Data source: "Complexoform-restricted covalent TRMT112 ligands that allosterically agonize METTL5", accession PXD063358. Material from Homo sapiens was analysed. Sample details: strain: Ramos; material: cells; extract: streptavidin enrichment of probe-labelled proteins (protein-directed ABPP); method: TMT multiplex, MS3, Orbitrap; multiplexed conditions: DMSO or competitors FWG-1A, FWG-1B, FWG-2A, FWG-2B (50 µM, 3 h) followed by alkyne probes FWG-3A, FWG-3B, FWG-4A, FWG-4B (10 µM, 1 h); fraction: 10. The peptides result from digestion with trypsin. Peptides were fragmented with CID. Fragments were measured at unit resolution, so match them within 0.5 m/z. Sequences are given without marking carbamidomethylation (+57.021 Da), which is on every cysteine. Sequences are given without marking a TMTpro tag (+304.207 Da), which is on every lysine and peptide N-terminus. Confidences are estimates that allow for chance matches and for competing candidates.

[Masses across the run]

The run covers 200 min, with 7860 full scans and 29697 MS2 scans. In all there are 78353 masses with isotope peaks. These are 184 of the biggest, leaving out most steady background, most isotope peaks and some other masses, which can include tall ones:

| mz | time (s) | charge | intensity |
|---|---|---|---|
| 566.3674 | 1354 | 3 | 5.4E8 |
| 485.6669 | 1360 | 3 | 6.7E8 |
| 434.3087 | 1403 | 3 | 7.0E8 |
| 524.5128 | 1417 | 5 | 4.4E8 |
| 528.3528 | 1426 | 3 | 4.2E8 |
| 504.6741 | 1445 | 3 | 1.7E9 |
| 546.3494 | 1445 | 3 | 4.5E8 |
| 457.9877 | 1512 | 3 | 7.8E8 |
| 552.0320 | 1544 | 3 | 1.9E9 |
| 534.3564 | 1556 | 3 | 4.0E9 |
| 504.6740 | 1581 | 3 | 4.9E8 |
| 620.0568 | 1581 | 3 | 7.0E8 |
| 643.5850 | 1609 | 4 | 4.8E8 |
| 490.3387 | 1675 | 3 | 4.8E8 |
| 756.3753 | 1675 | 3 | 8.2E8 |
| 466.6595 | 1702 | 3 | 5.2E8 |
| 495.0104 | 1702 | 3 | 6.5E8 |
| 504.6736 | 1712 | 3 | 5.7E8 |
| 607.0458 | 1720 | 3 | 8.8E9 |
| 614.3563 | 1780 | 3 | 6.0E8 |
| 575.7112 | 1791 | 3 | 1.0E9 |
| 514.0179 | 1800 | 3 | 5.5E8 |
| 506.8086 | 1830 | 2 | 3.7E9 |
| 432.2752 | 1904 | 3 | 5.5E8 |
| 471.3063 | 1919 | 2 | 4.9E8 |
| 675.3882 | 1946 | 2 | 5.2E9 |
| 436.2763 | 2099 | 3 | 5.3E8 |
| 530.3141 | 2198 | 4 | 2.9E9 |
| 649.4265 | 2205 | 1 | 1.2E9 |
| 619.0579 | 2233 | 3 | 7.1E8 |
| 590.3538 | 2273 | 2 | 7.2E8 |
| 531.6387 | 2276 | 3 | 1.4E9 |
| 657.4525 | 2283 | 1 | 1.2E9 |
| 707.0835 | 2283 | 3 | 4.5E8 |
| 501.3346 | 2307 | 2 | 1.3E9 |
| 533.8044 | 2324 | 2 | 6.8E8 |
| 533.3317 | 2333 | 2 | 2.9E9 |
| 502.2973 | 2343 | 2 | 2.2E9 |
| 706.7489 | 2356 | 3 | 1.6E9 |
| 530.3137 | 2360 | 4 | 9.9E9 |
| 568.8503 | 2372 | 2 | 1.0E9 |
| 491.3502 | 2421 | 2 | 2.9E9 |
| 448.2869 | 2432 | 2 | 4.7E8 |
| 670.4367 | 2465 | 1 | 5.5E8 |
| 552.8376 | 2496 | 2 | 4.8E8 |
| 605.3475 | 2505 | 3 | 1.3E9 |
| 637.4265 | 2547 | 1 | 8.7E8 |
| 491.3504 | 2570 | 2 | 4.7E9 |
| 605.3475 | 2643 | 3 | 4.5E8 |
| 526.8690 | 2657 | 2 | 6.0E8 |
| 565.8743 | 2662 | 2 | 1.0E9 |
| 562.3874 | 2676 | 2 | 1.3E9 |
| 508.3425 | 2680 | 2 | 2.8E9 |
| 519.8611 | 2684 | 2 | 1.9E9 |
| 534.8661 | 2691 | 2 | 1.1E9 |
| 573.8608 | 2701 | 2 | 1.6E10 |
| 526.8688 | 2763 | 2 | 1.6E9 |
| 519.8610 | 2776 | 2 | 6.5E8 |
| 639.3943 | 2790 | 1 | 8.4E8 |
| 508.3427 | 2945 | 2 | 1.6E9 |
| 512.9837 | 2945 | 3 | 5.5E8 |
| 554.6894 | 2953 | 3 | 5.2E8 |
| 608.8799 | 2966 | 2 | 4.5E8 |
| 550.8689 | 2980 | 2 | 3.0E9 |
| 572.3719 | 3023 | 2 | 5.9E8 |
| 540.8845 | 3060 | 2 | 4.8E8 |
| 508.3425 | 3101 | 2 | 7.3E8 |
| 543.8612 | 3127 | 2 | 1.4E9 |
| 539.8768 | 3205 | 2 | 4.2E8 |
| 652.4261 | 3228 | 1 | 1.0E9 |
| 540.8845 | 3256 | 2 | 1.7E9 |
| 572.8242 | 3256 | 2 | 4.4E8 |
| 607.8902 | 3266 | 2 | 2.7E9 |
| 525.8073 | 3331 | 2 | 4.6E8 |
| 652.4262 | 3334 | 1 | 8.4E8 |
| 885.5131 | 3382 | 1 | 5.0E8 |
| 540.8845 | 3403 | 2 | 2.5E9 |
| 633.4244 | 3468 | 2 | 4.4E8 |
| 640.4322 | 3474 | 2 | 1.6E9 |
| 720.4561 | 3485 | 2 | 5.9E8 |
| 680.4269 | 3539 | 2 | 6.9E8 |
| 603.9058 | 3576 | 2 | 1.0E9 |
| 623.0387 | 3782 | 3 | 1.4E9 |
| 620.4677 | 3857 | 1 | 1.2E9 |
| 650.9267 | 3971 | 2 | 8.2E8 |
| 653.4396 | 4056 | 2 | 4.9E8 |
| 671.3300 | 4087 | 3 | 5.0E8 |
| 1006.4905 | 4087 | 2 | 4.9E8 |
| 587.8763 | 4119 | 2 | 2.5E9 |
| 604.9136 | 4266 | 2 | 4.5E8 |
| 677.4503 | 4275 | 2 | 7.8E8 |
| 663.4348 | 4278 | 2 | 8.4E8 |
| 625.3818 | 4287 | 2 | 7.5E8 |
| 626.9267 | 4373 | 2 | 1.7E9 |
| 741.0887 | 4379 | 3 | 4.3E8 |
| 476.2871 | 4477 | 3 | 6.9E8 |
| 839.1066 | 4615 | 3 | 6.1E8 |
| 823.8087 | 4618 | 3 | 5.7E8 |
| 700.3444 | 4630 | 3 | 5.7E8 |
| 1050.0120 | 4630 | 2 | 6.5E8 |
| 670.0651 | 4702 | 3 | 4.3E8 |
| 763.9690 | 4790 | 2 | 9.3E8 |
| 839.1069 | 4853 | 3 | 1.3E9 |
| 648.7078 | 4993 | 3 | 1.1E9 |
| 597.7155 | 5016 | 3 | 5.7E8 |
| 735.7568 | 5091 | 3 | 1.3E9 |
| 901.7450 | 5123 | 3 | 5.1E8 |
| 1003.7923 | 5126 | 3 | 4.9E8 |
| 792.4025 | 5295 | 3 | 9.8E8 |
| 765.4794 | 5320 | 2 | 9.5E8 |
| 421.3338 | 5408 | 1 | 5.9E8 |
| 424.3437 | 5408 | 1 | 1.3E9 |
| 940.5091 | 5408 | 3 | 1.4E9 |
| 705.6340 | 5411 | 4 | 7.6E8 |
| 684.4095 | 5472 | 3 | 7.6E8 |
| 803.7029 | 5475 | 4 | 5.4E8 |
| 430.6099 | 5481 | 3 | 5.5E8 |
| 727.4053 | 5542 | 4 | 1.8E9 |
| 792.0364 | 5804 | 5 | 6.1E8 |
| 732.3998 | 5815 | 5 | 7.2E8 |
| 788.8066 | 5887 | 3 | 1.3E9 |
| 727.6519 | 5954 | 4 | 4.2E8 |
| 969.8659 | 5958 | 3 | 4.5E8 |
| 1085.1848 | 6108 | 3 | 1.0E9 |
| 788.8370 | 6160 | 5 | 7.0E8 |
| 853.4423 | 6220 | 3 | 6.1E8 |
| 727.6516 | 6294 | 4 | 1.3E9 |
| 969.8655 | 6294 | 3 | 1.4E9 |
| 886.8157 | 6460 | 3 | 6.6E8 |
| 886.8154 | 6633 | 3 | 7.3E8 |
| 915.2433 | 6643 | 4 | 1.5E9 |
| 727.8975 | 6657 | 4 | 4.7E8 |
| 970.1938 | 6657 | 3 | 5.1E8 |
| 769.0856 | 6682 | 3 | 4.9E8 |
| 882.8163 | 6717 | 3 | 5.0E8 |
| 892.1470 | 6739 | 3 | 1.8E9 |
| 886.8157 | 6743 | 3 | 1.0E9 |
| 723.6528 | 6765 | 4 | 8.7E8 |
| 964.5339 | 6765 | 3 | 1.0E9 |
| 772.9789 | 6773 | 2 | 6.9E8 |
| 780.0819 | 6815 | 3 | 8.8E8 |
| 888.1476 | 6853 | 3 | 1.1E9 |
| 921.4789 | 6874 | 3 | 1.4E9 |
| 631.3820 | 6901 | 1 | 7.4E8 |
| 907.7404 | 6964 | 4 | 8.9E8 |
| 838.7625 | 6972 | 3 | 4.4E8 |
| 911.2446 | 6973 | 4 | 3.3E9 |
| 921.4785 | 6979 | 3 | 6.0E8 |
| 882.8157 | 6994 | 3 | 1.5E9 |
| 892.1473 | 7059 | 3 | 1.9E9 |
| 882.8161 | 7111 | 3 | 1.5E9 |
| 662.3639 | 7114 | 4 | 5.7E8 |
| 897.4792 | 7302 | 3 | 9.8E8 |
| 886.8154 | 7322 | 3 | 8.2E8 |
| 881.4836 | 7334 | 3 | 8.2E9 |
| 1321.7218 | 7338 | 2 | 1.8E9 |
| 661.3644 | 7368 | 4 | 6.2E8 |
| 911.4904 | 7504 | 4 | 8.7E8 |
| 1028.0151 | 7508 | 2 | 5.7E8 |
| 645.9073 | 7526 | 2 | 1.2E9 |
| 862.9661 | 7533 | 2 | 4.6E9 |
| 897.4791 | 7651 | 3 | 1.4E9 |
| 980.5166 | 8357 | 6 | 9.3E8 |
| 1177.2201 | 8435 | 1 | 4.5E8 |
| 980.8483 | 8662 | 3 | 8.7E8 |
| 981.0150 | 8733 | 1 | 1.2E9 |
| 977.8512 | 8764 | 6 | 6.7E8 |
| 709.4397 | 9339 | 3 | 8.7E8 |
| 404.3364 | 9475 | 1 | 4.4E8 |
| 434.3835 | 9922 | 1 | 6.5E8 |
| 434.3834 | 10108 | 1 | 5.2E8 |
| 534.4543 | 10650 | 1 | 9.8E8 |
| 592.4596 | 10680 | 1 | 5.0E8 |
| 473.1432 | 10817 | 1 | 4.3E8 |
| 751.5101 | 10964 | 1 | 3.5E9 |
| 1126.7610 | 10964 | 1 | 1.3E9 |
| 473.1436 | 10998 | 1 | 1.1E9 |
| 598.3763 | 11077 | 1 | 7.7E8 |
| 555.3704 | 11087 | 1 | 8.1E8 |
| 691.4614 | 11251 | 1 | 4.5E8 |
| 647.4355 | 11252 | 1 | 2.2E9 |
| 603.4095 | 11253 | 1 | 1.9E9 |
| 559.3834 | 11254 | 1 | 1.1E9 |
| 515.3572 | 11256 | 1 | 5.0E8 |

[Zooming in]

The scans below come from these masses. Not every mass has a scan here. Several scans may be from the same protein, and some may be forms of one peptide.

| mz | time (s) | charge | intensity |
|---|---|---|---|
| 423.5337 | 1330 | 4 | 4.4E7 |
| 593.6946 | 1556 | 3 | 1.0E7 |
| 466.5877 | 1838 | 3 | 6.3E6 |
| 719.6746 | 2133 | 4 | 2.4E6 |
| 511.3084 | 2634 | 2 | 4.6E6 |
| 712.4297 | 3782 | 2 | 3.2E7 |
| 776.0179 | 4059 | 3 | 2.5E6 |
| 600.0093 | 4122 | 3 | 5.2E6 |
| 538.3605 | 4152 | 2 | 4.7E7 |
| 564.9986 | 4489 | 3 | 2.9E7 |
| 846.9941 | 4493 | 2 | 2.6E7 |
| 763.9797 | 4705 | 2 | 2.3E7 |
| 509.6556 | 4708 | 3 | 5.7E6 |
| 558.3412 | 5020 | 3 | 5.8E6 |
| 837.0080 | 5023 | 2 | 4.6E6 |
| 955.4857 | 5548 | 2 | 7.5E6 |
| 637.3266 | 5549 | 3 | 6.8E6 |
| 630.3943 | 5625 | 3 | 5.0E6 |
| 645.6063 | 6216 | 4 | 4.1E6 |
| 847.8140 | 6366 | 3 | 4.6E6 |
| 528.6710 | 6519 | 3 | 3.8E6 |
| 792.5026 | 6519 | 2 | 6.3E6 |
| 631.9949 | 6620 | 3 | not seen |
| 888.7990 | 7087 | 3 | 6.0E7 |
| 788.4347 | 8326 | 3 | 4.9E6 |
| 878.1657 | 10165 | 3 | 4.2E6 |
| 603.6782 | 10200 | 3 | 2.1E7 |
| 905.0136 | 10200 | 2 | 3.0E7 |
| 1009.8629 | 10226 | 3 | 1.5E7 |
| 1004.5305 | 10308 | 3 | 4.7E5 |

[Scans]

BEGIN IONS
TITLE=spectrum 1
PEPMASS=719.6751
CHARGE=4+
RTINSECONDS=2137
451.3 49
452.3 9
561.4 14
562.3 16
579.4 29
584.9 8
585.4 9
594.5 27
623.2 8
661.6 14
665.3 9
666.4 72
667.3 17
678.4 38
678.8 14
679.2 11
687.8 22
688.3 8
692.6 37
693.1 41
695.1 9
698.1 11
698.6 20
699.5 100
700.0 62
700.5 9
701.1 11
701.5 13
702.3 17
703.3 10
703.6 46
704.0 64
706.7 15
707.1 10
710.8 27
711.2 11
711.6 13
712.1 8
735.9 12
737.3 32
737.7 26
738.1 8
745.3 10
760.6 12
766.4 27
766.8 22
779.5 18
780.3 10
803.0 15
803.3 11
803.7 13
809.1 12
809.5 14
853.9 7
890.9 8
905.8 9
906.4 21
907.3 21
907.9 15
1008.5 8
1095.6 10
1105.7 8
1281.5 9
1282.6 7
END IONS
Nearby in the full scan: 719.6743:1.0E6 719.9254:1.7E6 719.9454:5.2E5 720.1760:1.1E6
Likeliest peptide: KKPGM[Oxidation]PNVSNDLSQK, 98%
Fragment assignments:
ion	m/z
y(1)+	451.3
y(2)+	579.4
y(3)+	666.4
y(4)+	779.5
y(6)+	1008.5
y(7)+	1095.6
y(10)++	703.6
y(13)++	853.9
b(2)++	585.4
b(5)++	735.9
b(11)+++	700.0
b(12)++	1105.7
y(2)-H2O+ or b(7)+++	561.4
b(1)+ or b(12)+++	737.7
y(1)+ iso1	452.3
y(3)+ iso1	667.3
y(4)+ iso1	780.3

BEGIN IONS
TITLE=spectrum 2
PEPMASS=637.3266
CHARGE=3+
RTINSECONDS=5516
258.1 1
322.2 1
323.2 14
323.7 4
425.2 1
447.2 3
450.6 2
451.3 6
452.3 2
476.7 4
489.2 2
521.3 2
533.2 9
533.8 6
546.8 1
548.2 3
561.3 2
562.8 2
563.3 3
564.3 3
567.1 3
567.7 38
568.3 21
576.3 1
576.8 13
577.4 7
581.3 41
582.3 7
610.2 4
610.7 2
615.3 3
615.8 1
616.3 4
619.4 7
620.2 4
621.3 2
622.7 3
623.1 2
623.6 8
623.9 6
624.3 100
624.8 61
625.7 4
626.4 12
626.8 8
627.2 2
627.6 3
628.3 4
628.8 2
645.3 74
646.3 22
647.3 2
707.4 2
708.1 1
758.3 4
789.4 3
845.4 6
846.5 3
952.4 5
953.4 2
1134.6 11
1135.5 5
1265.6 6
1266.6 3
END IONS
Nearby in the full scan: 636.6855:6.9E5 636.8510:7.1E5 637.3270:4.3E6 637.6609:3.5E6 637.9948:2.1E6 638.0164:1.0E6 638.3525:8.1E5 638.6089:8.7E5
Likeliest peptide: FSSYYLSLPPEM[Oxidation]R, 99%
Fragment assignments:
ion	m/z
y(3)+	451.3
y(4)+	548.2
y(5)+	645.3
y(5)++	323.2
y(6)+	758.3
y(7)+	845.4
y(9)++	561.3
b(3)+	626.4
b(4)+	789.4
b(5)+	952.4
b(6)++	533.2
b(7)++	576.8
b(8)+	1265.6
y(5)-NH3+	628.3
b(7)-H2O+	1134.6
b(7)-H2O++	567.7
b(8)-H2O++	624.3
y(5)+ iso1	646.3
y(7)+ iso1	846.5
b(5)+ iso1	953.4
b(7)-H2O+ iso1	1135.5

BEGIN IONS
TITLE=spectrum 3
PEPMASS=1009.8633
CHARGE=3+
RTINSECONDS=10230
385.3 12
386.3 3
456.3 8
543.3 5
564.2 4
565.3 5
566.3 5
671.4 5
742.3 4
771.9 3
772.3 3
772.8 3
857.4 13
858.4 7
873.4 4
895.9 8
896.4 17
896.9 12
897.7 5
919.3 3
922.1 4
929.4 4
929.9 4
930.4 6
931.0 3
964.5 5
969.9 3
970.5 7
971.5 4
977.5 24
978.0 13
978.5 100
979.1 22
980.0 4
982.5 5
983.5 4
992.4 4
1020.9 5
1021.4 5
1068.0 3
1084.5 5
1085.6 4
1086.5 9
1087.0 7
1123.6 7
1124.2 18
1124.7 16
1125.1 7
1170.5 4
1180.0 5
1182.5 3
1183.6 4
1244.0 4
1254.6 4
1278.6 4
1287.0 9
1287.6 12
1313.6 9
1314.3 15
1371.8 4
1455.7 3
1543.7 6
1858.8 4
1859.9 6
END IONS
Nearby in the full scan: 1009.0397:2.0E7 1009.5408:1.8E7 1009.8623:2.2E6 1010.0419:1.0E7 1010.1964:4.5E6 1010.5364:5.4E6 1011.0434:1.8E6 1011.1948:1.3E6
Likeliest peptide: VAGTWYSLAM[Oxidation]AASDISLLDAQSAPLR, 90%
Fragment assignments:
ion	m/z
y(3)+	385.3
y(4)+	456.3
y(5)+	543.3
y(6)+	671.4
y(7)+	742.3
y(8)+	857.4
y(9)+	970.5
b(6)+	982.5
b(8)+	1182.5
b(15)++	929.4
b(18)++	1086.5
b(22)++	1287.0
b(23)-H2O++ or b(23)-NH3++	1313.6
y(3)+ iso1	386.3
y(8)+ iso1	858.4
y(9)+ iso1	971.5
b(6)+ iso1	983.5

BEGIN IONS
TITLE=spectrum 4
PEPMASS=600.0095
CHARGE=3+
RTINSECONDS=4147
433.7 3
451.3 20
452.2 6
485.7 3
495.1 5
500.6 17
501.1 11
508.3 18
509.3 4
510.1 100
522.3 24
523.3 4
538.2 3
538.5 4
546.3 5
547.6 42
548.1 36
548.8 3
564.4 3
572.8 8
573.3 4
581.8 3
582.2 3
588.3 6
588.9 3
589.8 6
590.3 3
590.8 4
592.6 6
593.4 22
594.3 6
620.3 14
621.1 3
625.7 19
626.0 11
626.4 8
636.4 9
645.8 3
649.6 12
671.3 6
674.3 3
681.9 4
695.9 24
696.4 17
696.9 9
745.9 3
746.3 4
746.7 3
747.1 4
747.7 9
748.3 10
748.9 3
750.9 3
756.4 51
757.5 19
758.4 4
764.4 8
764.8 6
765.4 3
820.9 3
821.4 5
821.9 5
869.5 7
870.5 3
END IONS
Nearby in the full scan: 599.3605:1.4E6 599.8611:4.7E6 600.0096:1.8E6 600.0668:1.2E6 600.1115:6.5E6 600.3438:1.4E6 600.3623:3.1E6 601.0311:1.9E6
Likeliest peptide: AMLPPNSFQGK, 90%
Fragment assignments:
ion	m/z
y(1)+	451.3
y(2)+	508.3
y(3)+	636.4
b(3)+	620.3
y(1)+ iso1	452.2
y(2)+ iso1	509.3

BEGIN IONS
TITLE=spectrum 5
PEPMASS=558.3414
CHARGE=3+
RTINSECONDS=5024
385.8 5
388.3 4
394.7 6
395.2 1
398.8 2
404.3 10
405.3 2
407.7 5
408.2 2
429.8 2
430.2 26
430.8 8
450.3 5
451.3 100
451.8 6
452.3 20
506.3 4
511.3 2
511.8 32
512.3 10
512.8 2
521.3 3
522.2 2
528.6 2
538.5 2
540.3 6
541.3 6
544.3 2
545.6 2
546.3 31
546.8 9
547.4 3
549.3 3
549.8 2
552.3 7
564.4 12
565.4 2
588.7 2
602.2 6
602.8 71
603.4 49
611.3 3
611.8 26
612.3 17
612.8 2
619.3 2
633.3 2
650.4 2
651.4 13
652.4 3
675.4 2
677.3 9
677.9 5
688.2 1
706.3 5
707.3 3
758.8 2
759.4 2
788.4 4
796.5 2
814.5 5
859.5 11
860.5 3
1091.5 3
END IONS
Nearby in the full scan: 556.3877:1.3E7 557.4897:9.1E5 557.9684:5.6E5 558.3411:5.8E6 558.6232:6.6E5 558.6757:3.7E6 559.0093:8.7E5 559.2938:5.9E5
Likeliest peptide: VPSSLAYSLK, 99%
Fragment assignments:
ion	m/z
y(1)+	451.3
y(2)+	564.4
y(3)+	651.4
y(4)+	814.5
y(4)++	407.7
b(1)+	404.3
b(4)+	675.4
b(5)+	788.4
b(5)++	394.7
b(6)+	859.5
b(6)++	430.2
b(7)++	511.8
b(9)++	611.8
y(4)-H2O+	796.5
b(5)-H2O++	385.8
b(9)-H2O++	602.8
b(8)-H2O++ or y(2)-H2O+	546.3
b(1)+ iso1	405.3
y(2)+ iso1	565.4
y(3)+ iso1	652.4
b(6)+ iso1	860.5

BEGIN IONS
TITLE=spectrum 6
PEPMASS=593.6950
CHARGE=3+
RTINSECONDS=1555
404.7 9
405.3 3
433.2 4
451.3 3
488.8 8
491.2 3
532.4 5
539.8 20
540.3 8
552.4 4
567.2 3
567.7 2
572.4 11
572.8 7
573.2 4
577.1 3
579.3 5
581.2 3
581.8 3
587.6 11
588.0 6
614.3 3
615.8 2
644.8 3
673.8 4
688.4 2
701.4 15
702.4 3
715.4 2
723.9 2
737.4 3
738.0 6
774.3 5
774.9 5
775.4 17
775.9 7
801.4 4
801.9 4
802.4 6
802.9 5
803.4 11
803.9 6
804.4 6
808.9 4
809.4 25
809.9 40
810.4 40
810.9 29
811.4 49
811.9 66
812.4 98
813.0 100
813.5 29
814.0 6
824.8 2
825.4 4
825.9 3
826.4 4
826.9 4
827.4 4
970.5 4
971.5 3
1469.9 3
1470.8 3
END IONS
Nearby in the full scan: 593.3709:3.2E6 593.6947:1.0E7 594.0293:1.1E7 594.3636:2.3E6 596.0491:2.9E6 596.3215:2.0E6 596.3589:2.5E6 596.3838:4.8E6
Likeliest peptide: GAVNKPLSATGR, 90%
Fragment assignments:
ion	m/z
y(5)+	491.2
y(7)+	701.4
b(2)+	433.2
b(3)+	532.4
b(5)++	539.8
b(8)++	688.4
b(9)++	723.9
b(11)++	803.4
a(2)+	405.3
y(7)+ iso1	702.4

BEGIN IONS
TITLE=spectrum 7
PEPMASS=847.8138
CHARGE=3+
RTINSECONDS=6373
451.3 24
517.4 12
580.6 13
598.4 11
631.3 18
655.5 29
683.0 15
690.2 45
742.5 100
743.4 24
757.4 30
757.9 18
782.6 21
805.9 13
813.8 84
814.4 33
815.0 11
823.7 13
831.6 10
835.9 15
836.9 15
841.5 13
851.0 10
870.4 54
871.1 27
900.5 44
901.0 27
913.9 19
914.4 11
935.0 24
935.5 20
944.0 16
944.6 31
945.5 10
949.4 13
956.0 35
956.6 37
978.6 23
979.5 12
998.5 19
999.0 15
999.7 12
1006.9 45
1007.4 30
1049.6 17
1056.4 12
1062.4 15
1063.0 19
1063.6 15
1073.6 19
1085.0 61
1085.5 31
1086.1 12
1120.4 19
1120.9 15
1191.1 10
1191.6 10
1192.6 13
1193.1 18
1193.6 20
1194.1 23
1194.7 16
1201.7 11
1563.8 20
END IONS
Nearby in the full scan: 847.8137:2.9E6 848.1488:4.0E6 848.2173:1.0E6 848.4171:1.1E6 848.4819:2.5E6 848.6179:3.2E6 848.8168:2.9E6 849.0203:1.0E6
Likeliest peptide: IVLNSIEQYQAHVSGFK, 99%
Fragment assignments:
ion	m/z
y(1)+	451.3
y(2)+	598.4
y(3)+	655.5
y(4)+	742.5
y(5)+	841.5
y(6)+	978.6
y(7)+	1049.6
y(14)++	956.6
y(16)++	1063.0
b(2)+	517.4
b(5)+	831.6
b(6)+	944.6
b(7)+	1073.6
b(8)+	1201.7
b(9)++	683.0
b(11)+	1563.8
b(11)++	782.6
b(12)++	851.0
b(13)++	900.5
b(14)++	944.0
b(14)-H2O++	935.0
y(4)+ iso1	743.4
b(6)+ iso1	945.5
y(6)+ iso1	979.5

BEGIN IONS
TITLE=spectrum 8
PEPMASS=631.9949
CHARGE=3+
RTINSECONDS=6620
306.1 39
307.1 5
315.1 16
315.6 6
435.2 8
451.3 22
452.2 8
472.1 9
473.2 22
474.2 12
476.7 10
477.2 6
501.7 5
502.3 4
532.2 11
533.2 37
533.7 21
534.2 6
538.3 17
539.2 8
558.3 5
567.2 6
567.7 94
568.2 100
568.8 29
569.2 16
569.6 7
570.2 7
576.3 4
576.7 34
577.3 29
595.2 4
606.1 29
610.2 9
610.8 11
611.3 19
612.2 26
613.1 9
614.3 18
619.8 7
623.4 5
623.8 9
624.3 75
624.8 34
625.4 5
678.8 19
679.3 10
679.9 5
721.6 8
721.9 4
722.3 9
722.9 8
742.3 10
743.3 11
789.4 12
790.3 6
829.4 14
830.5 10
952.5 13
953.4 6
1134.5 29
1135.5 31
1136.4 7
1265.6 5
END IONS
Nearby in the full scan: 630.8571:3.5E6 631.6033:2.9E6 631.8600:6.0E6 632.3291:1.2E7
Relative to scan 2, the neutral mass is about 16.00 Da lighter. Recurring here: scan 2's b(4)+, b(5)+, b(6)++, b(7)++ and b(8)+. Shifted by that mass, divided by the ion's charge: that scan's y(3)+ to 435.2, y(4)+ to 532.2, y(5)++ to 315.1, y(6)+ to 742.3, y(7)+ to 829.4.
Likeliest peptide: FSSYYLSLPPEMR, 99%
Fragment assignments:
ion	m/z
y(2)+	306.1
y(3)+	435.2
y(4)+	532.2
y(5)++	315.1
y(6)+	742.3
y(7)+	829.4
y(8)++	472.1
y(11)++	678.8
y(12)++	722.3
b(4)+	789.4
b(5)+	952.5
b(6)++	533.2
b(7)++	576.7
b(8)+	1265.6
y(5)-H2O+	611.3
y(5)-NH3+	612.2
b(7)-H2O+	1134.5
b(7)-H2O++	567.7
b(8)-H2O++	624.3
y(5)-NH3+ iso1	613.1
b(4)+ iso1	790.3
b(5)+ iso1	953.4

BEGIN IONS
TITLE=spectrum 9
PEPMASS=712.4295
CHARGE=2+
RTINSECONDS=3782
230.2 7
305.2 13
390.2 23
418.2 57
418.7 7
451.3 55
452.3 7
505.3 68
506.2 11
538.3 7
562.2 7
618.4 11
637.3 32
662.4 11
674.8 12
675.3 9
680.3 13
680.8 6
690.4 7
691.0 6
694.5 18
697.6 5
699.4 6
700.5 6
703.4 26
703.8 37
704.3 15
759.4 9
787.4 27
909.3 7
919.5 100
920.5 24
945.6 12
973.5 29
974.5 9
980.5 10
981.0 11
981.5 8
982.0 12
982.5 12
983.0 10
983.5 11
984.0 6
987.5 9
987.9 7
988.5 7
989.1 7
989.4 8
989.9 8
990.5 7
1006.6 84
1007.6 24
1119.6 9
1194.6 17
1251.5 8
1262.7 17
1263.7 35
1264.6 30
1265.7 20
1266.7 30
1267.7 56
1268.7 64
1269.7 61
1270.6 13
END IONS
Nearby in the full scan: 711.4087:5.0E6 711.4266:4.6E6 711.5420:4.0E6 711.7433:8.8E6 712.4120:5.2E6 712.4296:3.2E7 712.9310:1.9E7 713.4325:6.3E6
Likeliest peptide: LSPNAWK, 35% / something unlisted, 65%
Fragment assignments:
ion	m/z
y(1)+	451.3
y(2)+	637.3
y(5)+	919.5
y(6)+	1006.6
b(1)+	418.2
b(2)+	505.3
b(5)+	787.4
b(6)+	973.5
y(3)-H2O+	690.4
y(6)-NH3+	989.4
b(4)-NH3+	699.4
a(1)+	390.2
a(5)+	759.4
a(6)+	945.6
p-H2O++	703.4
y(1)+ iso1	452.3
b(2)+ iso1	506.2
y(5)+ iso1	920.5
b(6)+ iso1	974.5
y(6)+ iso1	1007.6

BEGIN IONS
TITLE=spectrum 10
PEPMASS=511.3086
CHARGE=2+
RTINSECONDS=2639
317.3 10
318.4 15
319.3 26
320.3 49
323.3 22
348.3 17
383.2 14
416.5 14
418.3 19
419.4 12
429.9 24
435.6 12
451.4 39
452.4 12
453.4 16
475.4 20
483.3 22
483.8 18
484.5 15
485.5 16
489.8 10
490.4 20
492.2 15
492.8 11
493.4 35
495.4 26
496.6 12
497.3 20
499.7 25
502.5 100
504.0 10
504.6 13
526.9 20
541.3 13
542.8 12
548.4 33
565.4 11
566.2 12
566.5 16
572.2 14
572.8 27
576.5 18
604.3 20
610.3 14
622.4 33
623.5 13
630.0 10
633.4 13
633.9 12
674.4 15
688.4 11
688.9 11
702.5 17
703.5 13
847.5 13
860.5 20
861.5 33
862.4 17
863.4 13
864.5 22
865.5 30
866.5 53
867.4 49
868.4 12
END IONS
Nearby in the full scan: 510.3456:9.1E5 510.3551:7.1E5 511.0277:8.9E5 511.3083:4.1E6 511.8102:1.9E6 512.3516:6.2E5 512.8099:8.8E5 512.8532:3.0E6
Likeliest peptide: LGFPGAR, 30% / something unlisted, 70%
Fragment assignments:
ion	m/z
b(1)+	418.3
b(2)+	475.4
b(3)+	622.4
b(6)+	847.5
y(6)+ or b(3)-H2O+	604.3
p-H2O++	502.5
b(3)+ iso1	623.5

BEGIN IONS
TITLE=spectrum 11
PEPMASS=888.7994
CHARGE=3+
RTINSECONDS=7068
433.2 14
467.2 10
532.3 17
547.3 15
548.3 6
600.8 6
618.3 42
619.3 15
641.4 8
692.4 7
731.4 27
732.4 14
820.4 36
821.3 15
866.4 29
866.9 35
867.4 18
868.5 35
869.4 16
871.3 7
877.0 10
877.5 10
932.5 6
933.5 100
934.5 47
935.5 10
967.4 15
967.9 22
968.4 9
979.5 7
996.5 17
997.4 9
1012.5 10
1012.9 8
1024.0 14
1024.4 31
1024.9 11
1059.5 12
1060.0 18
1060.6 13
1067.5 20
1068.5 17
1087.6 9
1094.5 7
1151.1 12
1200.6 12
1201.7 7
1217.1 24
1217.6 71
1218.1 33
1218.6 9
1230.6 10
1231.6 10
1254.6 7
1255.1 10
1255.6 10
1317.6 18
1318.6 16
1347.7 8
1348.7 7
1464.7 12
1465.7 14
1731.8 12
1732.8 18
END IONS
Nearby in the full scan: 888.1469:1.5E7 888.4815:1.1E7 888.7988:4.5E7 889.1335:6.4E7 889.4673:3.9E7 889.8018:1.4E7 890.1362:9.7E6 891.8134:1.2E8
Likeliest peptide: QVCQLPGLFSYAQHIASIDGR, 99%
Fragment assignments:
ion	m/z
y(5)+	547.3
y(6)+	618.3
y(7)+	731.4
y(8)+	868.5
y(9)+	996.5
y(11)+	1230.6
y(12)+	1317.6
y(13)+	1464.7
y(16)+	1731.8
y(16)++	866.9
b(1)+	433.2
b(2)+	532.3
b(3)+	692.4
b(4)+	820.4
b(5)+	933.5
b(5)++	467.2
b(7)+	1087.6
b(8)+	1200.6
b(8)++	600.8
b(9)+	1347.7
b(14)++	967.9
b(15)++	1024.4
b(16)++	1060.0
b(19)++	1217.6
y(9)-NH3+	979.5
b(6)-H2O+	1012.5
y(10)+ or y(19)++	1067.5
b(18)-NH3++ or b(18)-H2O++	1151.1
y(5)+ iso1	548.3
y(6)+ iso1	619.3
y(7)+ iso1	732.4
b(4)+ iso1	821.3
y(8)+ iso1	869.4
b(5)+ iso1	934.5
y(9)+ iso1	997.4
b(8)+ iso1	1201.7
y(11)+ iso1	1231.6
y(12)+ iso1	1318.6
b(9)+ iso1	1348.7
y(13)+ iso1	1465.7

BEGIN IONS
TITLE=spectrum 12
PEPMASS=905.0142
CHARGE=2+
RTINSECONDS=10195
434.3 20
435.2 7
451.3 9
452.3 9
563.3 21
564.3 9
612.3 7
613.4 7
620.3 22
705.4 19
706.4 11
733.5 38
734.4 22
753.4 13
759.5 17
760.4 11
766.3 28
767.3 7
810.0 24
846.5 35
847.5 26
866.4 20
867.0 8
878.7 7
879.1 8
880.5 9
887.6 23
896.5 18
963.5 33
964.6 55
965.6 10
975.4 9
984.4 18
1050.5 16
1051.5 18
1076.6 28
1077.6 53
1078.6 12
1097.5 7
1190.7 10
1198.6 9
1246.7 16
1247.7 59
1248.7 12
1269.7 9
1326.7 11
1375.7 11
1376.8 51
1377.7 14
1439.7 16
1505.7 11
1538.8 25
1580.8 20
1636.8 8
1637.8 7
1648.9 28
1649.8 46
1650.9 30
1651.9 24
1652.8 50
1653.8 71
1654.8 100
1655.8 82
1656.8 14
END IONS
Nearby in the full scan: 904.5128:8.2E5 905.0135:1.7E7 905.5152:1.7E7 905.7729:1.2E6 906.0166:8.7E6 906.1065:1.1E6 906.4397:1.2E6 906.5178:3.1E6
Likeliest peptide: EEGILGFFAGLVPR, 90%
Fragment assignments:
ion	m/z
y(6)+	612.3
y(7)+	759.5
y(9)+	963.5
y(10)+	1076.6
y(12)+	1246.7
y(13)+	1375.7
b(1)+	434.3
b(2)+	563.3
b(3)+	620.3
b(4)+	733.5
b(5)+	846.5
b(7)+	1050.5
a(4)+	705.4
b(1)+ iso1	435.2
b(2)+ iso1	564.3
b(4)+ iso1	734.4

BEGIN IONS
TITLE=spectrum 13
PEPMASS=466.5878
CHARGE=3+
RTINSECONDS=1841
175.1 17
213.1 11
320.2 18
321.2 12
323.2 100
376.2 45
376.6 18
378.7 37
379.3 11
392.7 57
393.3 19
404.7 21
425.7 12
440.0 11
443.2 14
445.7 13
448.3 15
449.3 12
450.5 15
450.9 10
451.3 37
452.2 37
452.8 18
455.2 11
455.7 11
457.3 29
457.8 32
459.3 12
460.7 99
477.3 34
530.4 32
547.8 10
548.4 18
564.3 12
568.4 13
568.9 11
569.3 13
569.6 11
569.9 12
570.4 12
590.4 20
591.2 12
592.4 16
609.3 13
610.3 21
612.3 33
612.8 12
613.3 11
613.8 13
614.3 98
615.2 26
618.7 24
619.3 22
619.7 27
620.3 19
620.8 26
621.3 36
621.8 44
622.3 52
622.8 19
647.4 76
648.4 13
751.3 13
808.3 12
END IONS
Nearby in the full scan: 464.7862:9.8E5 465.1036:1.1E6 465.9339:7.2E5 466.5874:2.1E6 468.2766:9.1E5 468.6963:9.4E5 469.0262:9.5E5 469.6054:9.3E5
Likeliest peptide: ATLGHFYER, 99%
Fragment assignments:
ion	m/z
y(1)+	175.1
y(4)+	614.3
y(5)+	751.3
y(6)+	808.3
y(6)++	404.7
b(2)+	477.3
b(3)+	590.4
b(4)+	647.4
b(5)++	392.7
b(7)++	547.8
b(8)++	612.3
b(2)-H2O+	459.3
y(5)++ or b(1)+	376.2
p-H2O+++	460.7
y(4)+ iso1	615.2
b(4)+ iso1	648.4

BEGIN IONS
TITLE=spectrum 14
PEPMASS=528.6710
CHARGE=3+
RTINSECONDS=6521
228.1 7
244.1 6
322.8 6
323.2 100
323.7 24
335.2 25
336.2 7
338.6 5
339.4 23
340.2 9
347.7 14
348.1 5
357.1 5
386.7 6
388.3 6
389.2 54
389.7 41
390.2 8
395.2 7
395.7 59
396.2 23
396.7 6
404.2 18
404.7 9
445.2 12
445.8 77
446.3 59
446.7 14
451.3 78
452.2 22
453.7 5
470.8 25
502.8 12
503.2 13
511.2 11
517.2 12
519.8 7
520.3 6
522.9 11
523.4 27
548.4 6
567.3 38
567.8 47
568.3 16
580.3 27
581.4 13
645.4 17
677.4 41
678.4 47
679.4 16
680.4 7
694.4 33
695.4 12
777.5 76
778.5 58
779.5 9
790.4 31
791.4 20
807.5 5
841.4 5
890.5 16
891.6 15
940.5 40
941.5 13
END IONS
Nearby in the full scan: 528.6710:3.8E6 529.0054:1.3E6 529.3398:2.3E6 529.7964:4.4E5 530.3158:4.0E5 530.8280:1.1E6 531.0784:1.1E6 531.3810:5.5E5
Likeliest peptide: FILVLNEK, 99%
Fragment assignments:
ion	m/z
y(1)+	451.3
y(2)+	580.3
y(3)+	694.4
y(3)++	347.7
y(4)+	807.5
y(4)++	404.2
y(5)++	453.7
b(3)+	678.4
b(4)+	777.5
b(4)++	389.2
b(5)+	890.5
b(5)++	445.8
b(6)++	503.2
b(7)++	567.8
y(3)-NH3+	677.4
y(4)-H2O++	395.2
p-H2O+++	522.9
y(2)+ iso1	581.4
b(3)+ iso1	679.4
y(3)+ iso1	695.4

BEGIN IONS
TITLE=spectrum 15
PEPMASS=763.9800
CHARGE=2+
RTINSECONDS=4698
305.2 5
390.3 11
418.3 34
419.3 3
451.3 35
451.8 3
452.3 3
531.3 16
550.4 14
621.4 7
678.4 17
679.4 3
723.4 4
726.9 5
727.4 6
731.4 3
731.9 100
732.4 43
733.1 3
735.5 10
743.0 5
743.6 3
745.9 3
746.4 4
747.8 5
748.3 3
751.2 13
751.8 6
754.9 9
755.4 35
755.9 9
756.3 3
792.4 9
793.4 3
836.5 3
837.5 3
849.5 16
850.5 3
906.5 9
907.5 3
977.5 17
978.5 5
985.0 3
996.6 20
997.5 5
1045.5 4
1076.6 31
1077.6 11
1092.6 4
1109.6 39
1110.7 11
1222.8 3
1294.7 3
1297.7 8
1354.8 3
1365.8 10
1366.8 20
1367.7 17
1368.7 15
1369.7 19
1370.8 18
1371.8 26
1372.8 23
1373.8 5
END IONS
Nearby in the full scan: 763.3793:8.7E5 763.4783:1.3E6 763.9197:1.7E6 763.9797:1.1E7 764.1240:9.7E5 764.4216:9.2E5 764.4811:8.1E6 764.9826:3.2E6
Likeliest peptide: ILFNNAVK, 99%
Fragment assignments:
ion	m/z
y(1)+	451.3
y(2)+	550.4
y(3)+	621.4
y(4)+	735.5
y(5)+	849.5
y(6)+	996.6
y(7)+	1109.6
b(1)+	418.3
b(2)+	531.3
b(3)+	678.4
b(4)+	792.4
b(5)+	906.5
b(6)+	977.5
b(7)+	1076.6
y(7)-NH3+	1092.6
a(1)+	390.3
p-H2O++	754.9
b(1)+ iso1	419.3
b(3)+ iso1	679.4
b(4)+ iso1	793.4
y(5)+ iso1	850.5
b(5)+ iso1	907.5
y(6)+ iso1	997.5
b(7)+ iso1	1077.6
y(7)+ iso1	1110.7

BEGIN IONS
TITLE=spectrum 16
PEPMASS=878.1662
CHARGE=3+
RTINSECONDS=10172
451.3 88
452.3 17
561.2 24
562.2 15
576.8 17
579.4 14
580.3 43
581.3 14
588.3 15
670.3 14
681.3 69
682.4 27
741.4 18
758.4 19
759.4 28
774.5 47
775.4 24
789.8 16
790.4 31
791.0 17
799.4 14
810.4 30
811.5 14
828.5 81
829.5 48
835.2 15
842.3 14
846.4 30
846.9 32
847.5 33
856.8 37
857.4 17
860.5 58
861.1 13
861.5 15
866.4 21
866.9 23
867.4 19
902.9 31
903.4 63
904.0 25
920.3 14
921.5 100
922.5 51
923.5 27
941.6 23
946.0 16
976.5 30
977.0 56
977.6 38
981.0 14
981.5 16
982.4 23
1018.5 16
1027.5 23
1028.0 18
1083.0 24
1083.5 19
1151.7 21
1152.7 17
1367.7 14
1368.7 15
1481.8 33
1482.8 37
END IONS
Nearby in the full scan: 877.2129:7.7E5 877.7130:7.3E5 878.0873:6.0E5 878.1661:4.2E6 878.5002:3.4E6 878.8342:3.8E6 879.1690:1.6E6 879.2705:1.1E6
Likeliest peptide: GLLSVFPADYNPLLFTEK, 99%
Fragment assignments:
ion	m/z
y(1)+	451.3
y(2)+	580.3
y(3)+	681.3
y(4)+	828.5
y(5)+	941.6
y(7)+	1151.7
y(12)++	856.8
b(3)+	588.3
b(5)+	774.5
b(6)+	921.5
b(10)+	1367.7
b(11)+	1481.8
b(11)++	741.4
b(12)++	790.4
b(13)++	846.9
b(14)++	903.4
b(15)++	977.0
b(16)++	1027.5
y(1)+ iso1	452.3
y(2)+ iso1	581.3
y(3)+ iso1	682.4
b(5)+ iso1	775.4
y(4)+ iso1	829.5
b(6)+ iso1	922.5
y(7)+ iso1	1152.7
b(11)+ iso1	1482.8

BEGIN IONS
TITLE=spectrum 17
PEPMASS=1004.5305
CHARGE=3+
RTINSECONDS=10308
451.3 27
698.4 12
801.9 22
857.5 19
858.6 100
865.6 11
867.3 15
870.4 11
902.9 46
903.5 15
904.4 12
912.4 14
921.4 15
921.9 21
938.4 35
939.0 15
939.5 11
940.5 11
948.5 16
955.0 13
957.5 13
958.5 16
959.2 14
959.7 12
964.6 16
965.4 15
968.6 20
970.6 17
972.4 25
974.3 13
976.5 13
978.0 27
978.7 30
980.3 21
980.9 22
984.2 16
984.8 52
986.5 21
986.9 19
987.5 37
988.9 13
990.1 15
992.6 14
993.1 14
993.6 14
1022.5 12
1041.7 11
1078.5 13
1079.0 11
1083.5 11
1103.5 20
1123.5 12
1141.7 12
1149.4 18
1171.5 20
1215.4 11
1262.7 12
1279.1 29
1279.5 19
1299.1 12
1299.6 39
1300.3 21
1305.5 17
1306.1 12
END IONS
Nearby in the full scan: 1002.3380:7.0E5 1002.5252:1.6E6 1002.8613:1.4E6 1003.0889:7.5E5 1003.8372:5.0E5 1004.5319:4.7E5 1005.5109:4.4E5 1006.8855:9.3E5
Against scan 3, the neutral mass is about 16.00 Da lighter. The peaks in common include scan 3's y(8)+ and y(9)+. Shifted by that mass, divided by the ion's charge: scan 3's b(15)++ to 921.4.
Likeliest peptide: VAGTWYSLAMAASDISLLDAQSAPLR, 60% / something unlisted, 40%
Fragment assignments:
ion	m/z
y(8)+	857.5
y(9)+	970.6
y(10)+	1083.5
y(19)++	972.4
b(15)++	921.4

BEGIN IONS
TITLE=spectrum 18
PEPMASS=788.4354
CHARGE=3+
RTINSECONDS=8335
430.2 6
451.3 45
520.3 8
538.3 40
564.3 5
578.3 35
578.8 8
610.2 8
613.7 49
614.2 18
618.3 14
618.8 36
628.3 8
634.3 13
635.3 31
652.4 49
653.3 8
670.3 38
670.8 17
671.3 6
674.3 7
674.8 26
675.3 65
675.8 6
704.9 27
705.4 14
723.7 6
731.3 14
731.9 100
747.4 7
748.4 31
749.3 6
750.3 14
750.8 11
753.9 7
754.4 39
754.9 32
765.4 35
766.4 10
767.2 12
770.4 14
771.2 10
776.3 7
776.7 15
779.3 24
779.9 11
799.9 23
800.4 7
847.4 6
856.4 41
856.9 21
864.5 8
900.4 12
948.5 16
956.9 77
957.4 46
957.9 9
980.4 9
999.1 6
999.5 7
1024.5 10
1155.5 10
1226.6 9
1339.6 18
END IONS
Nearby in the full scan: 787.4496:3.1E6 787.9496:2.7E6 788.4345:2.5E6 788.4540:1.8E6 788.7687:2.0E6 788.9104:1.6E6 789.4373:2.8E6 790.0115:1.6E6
Likeliest peptide: LYTVCDVALCVINSK, 99%
Fragment assignments:
ion	m/z
y(1)+	451.3
y(2)+	538.3
y(3)+	652.4
y(4)+	765.4
y(5)+	864.5
y(6)+	1024.5
b(7)+	1155.5
b(7)++	578.3
b(8)+	1226.6
b(8)++	613.7
b(9)+	1339.6
b(9)++	670.3
b(10)++	750.3
b(11)++	799.9
b(12)++	856.4
b(14)++	956.9
y(2)-H2O+	520.3
y(3)-H2O+	634.3
y(3)-NH3+	635.3
y(4)-H2O+	747.4
y(4)-NH3+	748.4
b(2)-NH3+	564.3
y(3)+ iso1	653.3
y(4)-NH3+ iso1	749.3
y(4)+ iso1	766.4

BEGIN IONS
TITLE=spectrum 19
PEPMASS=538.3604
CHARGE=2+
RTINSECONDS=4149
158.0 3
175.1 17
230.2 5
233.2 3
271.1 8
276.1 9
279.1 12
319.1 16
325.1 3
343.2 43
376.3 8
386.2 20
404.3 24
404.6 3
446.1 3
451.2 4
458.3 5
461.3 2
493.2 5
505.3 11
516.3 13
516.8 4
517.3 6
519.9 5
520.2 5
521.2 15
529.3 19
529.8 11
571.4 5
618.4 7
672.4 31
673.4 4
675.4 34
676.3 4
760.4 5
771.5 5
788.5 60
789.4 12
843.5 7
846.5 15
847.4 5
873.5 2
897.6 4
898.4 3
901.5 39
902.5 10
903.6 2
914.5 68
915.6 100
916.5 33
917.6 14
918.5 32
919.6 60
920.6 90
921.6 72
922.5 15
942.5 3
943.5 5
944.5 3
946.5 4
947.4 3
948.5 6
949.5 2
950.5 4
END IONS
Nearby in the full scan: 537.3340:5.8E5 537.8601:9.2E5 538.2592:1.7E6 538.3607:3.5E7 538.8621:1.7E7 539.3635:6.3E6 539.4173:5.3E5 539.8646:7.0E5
Likeliest peptide: VTLGLIR, 99%
Fragment assignments:
ion	m/z
y(1)+	175.1
y(4)+	458.3
y(5)+	571.4
y(6)+	672.4
b(1)+	404.3
b(2)+	505.3
b(3)+	618.4
b(4)+	675.4
b(5)+	788.5
b(6)+	901.5
y(1)-NH3+	158.0
y(2)-NH3+	271.1
a(1)+	376.3
p-H2O++	529.3
y(6)+ iso1	673.4
b(4)+ iso1	676.3
b(5)+ iso1	789.4
b(6)+ iso1	902.5

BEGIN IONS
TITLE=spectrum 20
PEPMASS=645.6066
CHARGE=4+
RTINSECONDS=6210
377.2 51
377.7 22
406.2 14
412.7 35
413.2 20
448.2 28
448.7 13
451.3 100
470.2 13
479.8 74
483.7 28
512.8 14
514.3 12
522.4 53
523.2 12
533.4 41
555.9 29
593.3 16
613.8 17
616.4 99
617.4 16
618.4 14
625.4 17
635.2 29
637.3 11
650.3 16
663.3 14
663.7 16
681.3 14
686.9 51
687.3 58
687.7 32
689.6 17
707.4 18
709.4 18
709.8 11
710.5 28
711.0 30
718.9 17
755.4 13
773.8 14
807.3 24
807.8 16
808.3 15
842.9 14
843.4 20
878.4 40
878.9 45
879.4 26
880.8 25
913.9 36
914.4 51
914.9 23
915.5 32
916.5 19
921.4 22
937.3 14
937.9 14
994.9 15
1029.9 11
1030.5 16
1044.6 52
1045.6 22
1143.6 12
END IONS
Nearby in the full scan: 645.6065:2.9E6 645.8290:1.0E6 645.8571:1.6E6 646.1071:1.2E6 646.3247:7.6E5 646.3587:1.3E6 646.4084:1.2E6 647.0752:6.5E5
Likeliest peptide: TPLHAAAFADHVECLQLLLR, 99%
Fragment assignments:
ion	m/z
y(4)+	514.3
y(6)+	755.4
y(8)+	1044.6
y(9)+	1143.6
y(13)++	807.3
y(14)++	843.4
y(15)++	878.9
y(16)++	914.4
b(1)+	406.2
b(3)+	616.4
b(4)++	377.2
b(5)++	412.7
b(6)++	448.2
b(10)++	650.3
b(11)++	718.9
b(11)+++	479.8
y(5)-NH3+	625.4
b(7)++ or y(12)-H2O+++	483.7
b(16)+++ or y(11)-H2O++	689.6
b(3)+ iso1	617.4
y(8)+ iso1	1045.6

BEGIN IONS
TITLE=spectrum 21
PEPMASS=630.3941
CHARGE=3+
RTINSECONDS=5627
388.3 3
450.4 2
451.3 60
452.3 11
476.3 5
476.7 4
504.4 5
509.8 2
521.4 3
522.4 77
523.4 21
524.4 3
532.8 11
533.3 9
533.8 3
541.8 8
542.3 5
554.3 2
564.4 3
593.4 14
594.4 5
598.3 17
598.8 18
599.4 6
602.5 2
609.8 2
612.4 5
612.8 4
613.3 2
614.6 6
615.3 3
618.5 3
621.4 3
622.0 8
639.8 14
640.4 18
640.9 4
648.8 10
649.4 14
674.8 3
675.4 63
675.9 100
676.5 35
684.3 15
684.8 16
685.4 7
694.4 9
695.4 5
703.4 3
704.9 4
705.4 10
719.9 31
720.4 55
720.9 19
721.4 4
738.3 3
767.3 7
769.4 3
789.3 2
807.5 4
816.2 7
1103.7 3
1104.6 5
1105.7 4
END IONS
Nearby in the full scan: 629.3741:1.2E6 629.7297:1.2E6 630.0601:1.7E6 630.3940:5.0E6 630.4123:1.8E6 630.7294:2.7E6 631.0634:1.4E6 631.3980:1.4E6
Likeliest peptide: HDVIVTIITAAK, 99%
Fragment assignments:
ion	m/z
y(1)+	451.3
y(2)+	522.4
y(3)+	593.4
y(4)+	694.4
y(5)+	807.5
b(4)+	769.4
b(7)++	541.8
b(8)++	598.8
b(9)++	648.8
b(10)++	684.8
b(11)++	720.4
y(2)-H2O+	504.4
b(7)-H2O++	532.8
b(9)-H2O++	639.8
b(10)-H2O++	675.4
y(1)+ iso1	452.3
y(2)+ iso1	523.4
y(3)+ iso1	594.4
y(4)+ iso1	695.4

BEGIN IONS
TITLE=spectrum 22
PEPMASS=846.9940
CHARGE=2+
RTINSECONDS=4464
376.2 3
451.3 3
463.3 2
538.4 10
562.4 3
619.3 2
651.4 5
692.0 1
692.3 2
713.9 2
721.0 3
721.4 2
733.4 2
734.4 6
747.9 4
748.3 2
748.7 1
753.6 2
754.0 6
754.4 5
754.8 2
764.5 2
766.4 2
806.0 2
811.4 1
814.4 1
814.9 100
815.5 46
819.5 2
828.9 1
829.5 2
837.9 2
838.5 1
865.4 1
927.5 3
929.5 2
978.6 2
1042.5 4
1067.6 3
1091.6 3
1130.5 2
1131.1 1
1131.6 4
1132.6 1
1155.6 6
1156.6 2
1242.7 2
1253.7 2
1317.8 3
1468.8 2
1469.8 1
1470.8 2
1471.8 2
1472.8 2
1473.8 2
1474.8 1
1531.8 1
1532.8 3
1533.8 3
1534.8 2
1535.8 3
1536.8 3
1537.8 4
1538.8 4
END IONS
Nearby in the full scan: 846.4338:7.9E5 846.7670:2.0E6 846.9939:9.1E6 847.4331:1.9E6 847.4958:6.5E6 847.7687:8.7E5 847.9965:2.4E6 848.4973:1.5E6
Likeliest peptide: ASVGM[Oxidation]YLISK, 99%
Fragment assignments:
ion	m/z
y(1)+	451.3
y(2)+	538.4
y(3)+	651.4
y(4)+	764.5
y(5)+	927.5
y(7)+	1131.6
y(9)+	1317.8
b(1)+	376.2
b(2)+	463.3
b(3)+	562.4
b(5)+	766.4
b(6)+	929.5
b(7)+	1042.5
b(8)+	1155.6
b(9)+	1242.7
b(5)-H2O+	748.3
p-H2O++	837.9
y(7)+ iso1	1132.6
b(8)+ iso1	1156.6

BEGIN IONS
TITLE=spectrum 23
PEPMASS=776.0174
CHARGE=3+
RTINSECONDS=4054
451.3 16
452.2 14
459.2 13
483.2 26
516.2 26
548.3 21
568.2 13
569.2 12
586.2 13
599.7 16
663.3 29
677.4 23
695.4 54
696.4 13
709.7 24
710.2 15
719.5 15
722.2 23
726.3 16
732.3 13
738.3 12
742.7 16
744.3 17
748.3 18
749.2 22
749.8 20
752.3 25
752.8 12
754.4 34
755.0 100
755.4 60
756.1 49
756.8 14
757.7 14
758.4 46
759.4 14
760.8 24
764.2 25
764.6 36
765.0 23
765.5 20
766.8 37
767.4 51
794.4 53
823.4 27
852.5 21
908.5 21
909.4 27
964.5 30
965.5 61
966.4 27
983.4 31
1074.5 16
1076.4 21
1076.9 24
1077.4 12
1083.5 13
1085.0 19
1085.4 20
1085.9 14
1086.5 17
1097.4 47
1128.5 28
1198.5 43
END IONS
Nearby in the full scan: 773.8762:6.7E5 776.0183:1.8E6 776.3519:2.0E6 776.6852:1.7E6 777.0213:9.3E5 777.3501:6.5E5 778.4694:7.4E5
Likeliest peptide: FENVNGYTNCCFGFHR, 99%
Fragment assignments:
ion	m/z
y(3)+	459.2
y(4)+	516.2
y(5)+	663.3
y(6)+	823.4
y(7)+	983.4
y(8)+	1097.4
y(9)+	1198.5
y(9)++	599.7
y(11)++	709.7
y(12)++	766.8
b(3)+	695.4
b(4)+	794.4
b(5)+	908.5
b(6)+	965.5
b(7)+	1128.5
b(10)++	752.3
b(15)++	1076.9
b(3)-H2O+	677.4
b(3)+ iso1	696.4
b(6)+ iso1	966.4

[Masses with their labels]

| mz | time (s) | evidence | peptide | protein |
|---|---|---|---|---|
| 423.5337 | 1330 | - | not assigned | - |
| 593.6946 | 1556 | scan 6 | GAVNKPLSATGR | PDS5A |
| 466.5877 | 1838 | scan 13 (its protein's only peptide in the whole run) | ATLGHFYER | ITPRIP (rests on one peptide) |
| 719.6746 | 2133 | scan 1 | KKPGM[Oxidation]PNVSNDLSQK | EP300 |
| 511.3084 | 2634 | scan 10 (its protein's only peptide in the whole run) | LGFPGAR (only a guess) | NMRAL1, if the peptide is right (rests on one peptide) |
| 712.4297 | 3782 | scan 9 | LSPNAWK (only a guess) | DECR1, if the peptide is right |
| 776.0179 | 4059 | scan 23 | FENVNGYTNCCFGFHR | ASNS |
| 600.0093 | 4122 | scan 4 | AMLPPNSFQGK | DECR1 |
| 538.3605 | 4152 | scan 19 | VTLGLIR | EXOSC3 |
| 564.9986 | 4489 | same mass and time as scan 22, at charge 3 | ASVGM[Oxidation]YLISK | ASNS |
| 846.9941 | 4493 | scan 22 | ASVGM[Oxidation]YLISK | ASNS |
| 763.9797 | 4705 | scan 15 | ILFNNAVK | ASNS |
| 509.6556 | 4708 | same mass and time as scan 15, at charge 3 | ILFNNAVK | ASNS |
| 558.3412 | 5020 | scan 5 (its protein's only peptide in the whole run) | VPSSLAYSLK | INCENP (rests on one peptide) |
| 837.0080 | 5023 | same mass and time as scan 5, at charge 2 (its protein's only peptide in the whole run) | VPSSLAYSLK | INCENP (rests on one peptide) |
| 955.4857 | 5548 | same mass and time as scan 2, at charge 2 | FSSYYLSLPPEM[Oxidation]R | ASNS |
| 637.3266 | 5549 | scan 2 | FSSYYLSLPPEM[Oxidation]R | ASNS |
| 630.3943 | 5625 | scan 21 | HDVIVTIITAAK | PDS5A |
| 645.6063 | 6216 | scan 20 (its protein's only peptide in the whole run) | TPLHAAAFADHVECLQLLLR | ANKRD44 (rests on one peptide) |
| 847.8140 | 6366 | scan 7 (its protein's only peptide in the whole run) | IVLNSIEQYQAHVSGFK | ZNF346 (rests on one peptide) |
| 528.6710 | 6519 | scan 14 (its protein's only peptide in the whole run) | FILVLNEK | XRCC4 (rests on one peptide) |
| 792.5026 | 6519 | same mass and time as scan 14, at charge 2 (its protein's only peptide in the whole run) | FILVLNEK | XRCC4 (rests on one peptide) |
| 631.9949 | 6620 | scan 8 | FSSYYLSLPPEMR | ASNS |
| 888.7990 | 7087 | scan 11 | QVCQLPGLFSYAQHIASIDGR | MTCH2 |
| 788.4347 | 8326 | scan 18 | LYTVCDVALCVINSK | PDS5A |
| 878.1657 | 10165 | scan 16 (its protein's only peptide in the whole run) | GLLSVFPADYNPLLFTEK | RAD54B (rests on one peptide) |
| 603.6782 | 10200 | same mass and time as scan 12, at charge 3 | EEGILGFFAGLVPR | MTCH2 |
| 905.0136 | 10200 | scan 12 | EEGILGFFAGLVPR | MTCH2 |
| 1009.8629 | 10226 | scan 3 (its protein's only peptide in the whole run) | VAGTWYSLAM[Oxidation]AASDISLLDAQSAPLR | LGB of Bos taurus, a contaminant (rests on one peptide) |
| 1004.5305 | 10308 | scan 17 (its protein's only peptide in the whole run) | VAGTWYSLAMAASDISLLDAQSAPLR (uncertain) | LGB of Bos taurus, a contaminant, if the peptide is right (rests on one peptide) |

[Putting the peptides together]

- Scans 2, 8, 15, 22 and 23: 4 peptides of Asparagine synthetase [glutamine-hydrolyzing] (ASNS, P08243). These scans cover residues 34-49, 237-244, 341-350 and 425-437 of its 561 residues.
- Scans 6, 18 and 21: 3 peptides of Sister chromatid cohesion protein PDS5 homolog A (PDS5A, Q29RF7). These scans cover residues 378-389, 1075-1089 and 1142-1153 of its 1337 residues.
- Scans 11 and 12: 2 peptides of Mitochondrial carrier homolog 2 (MTCH2, Q9Y6C9). These scans cover residues 47-67 and 172-185 of its 303 residues.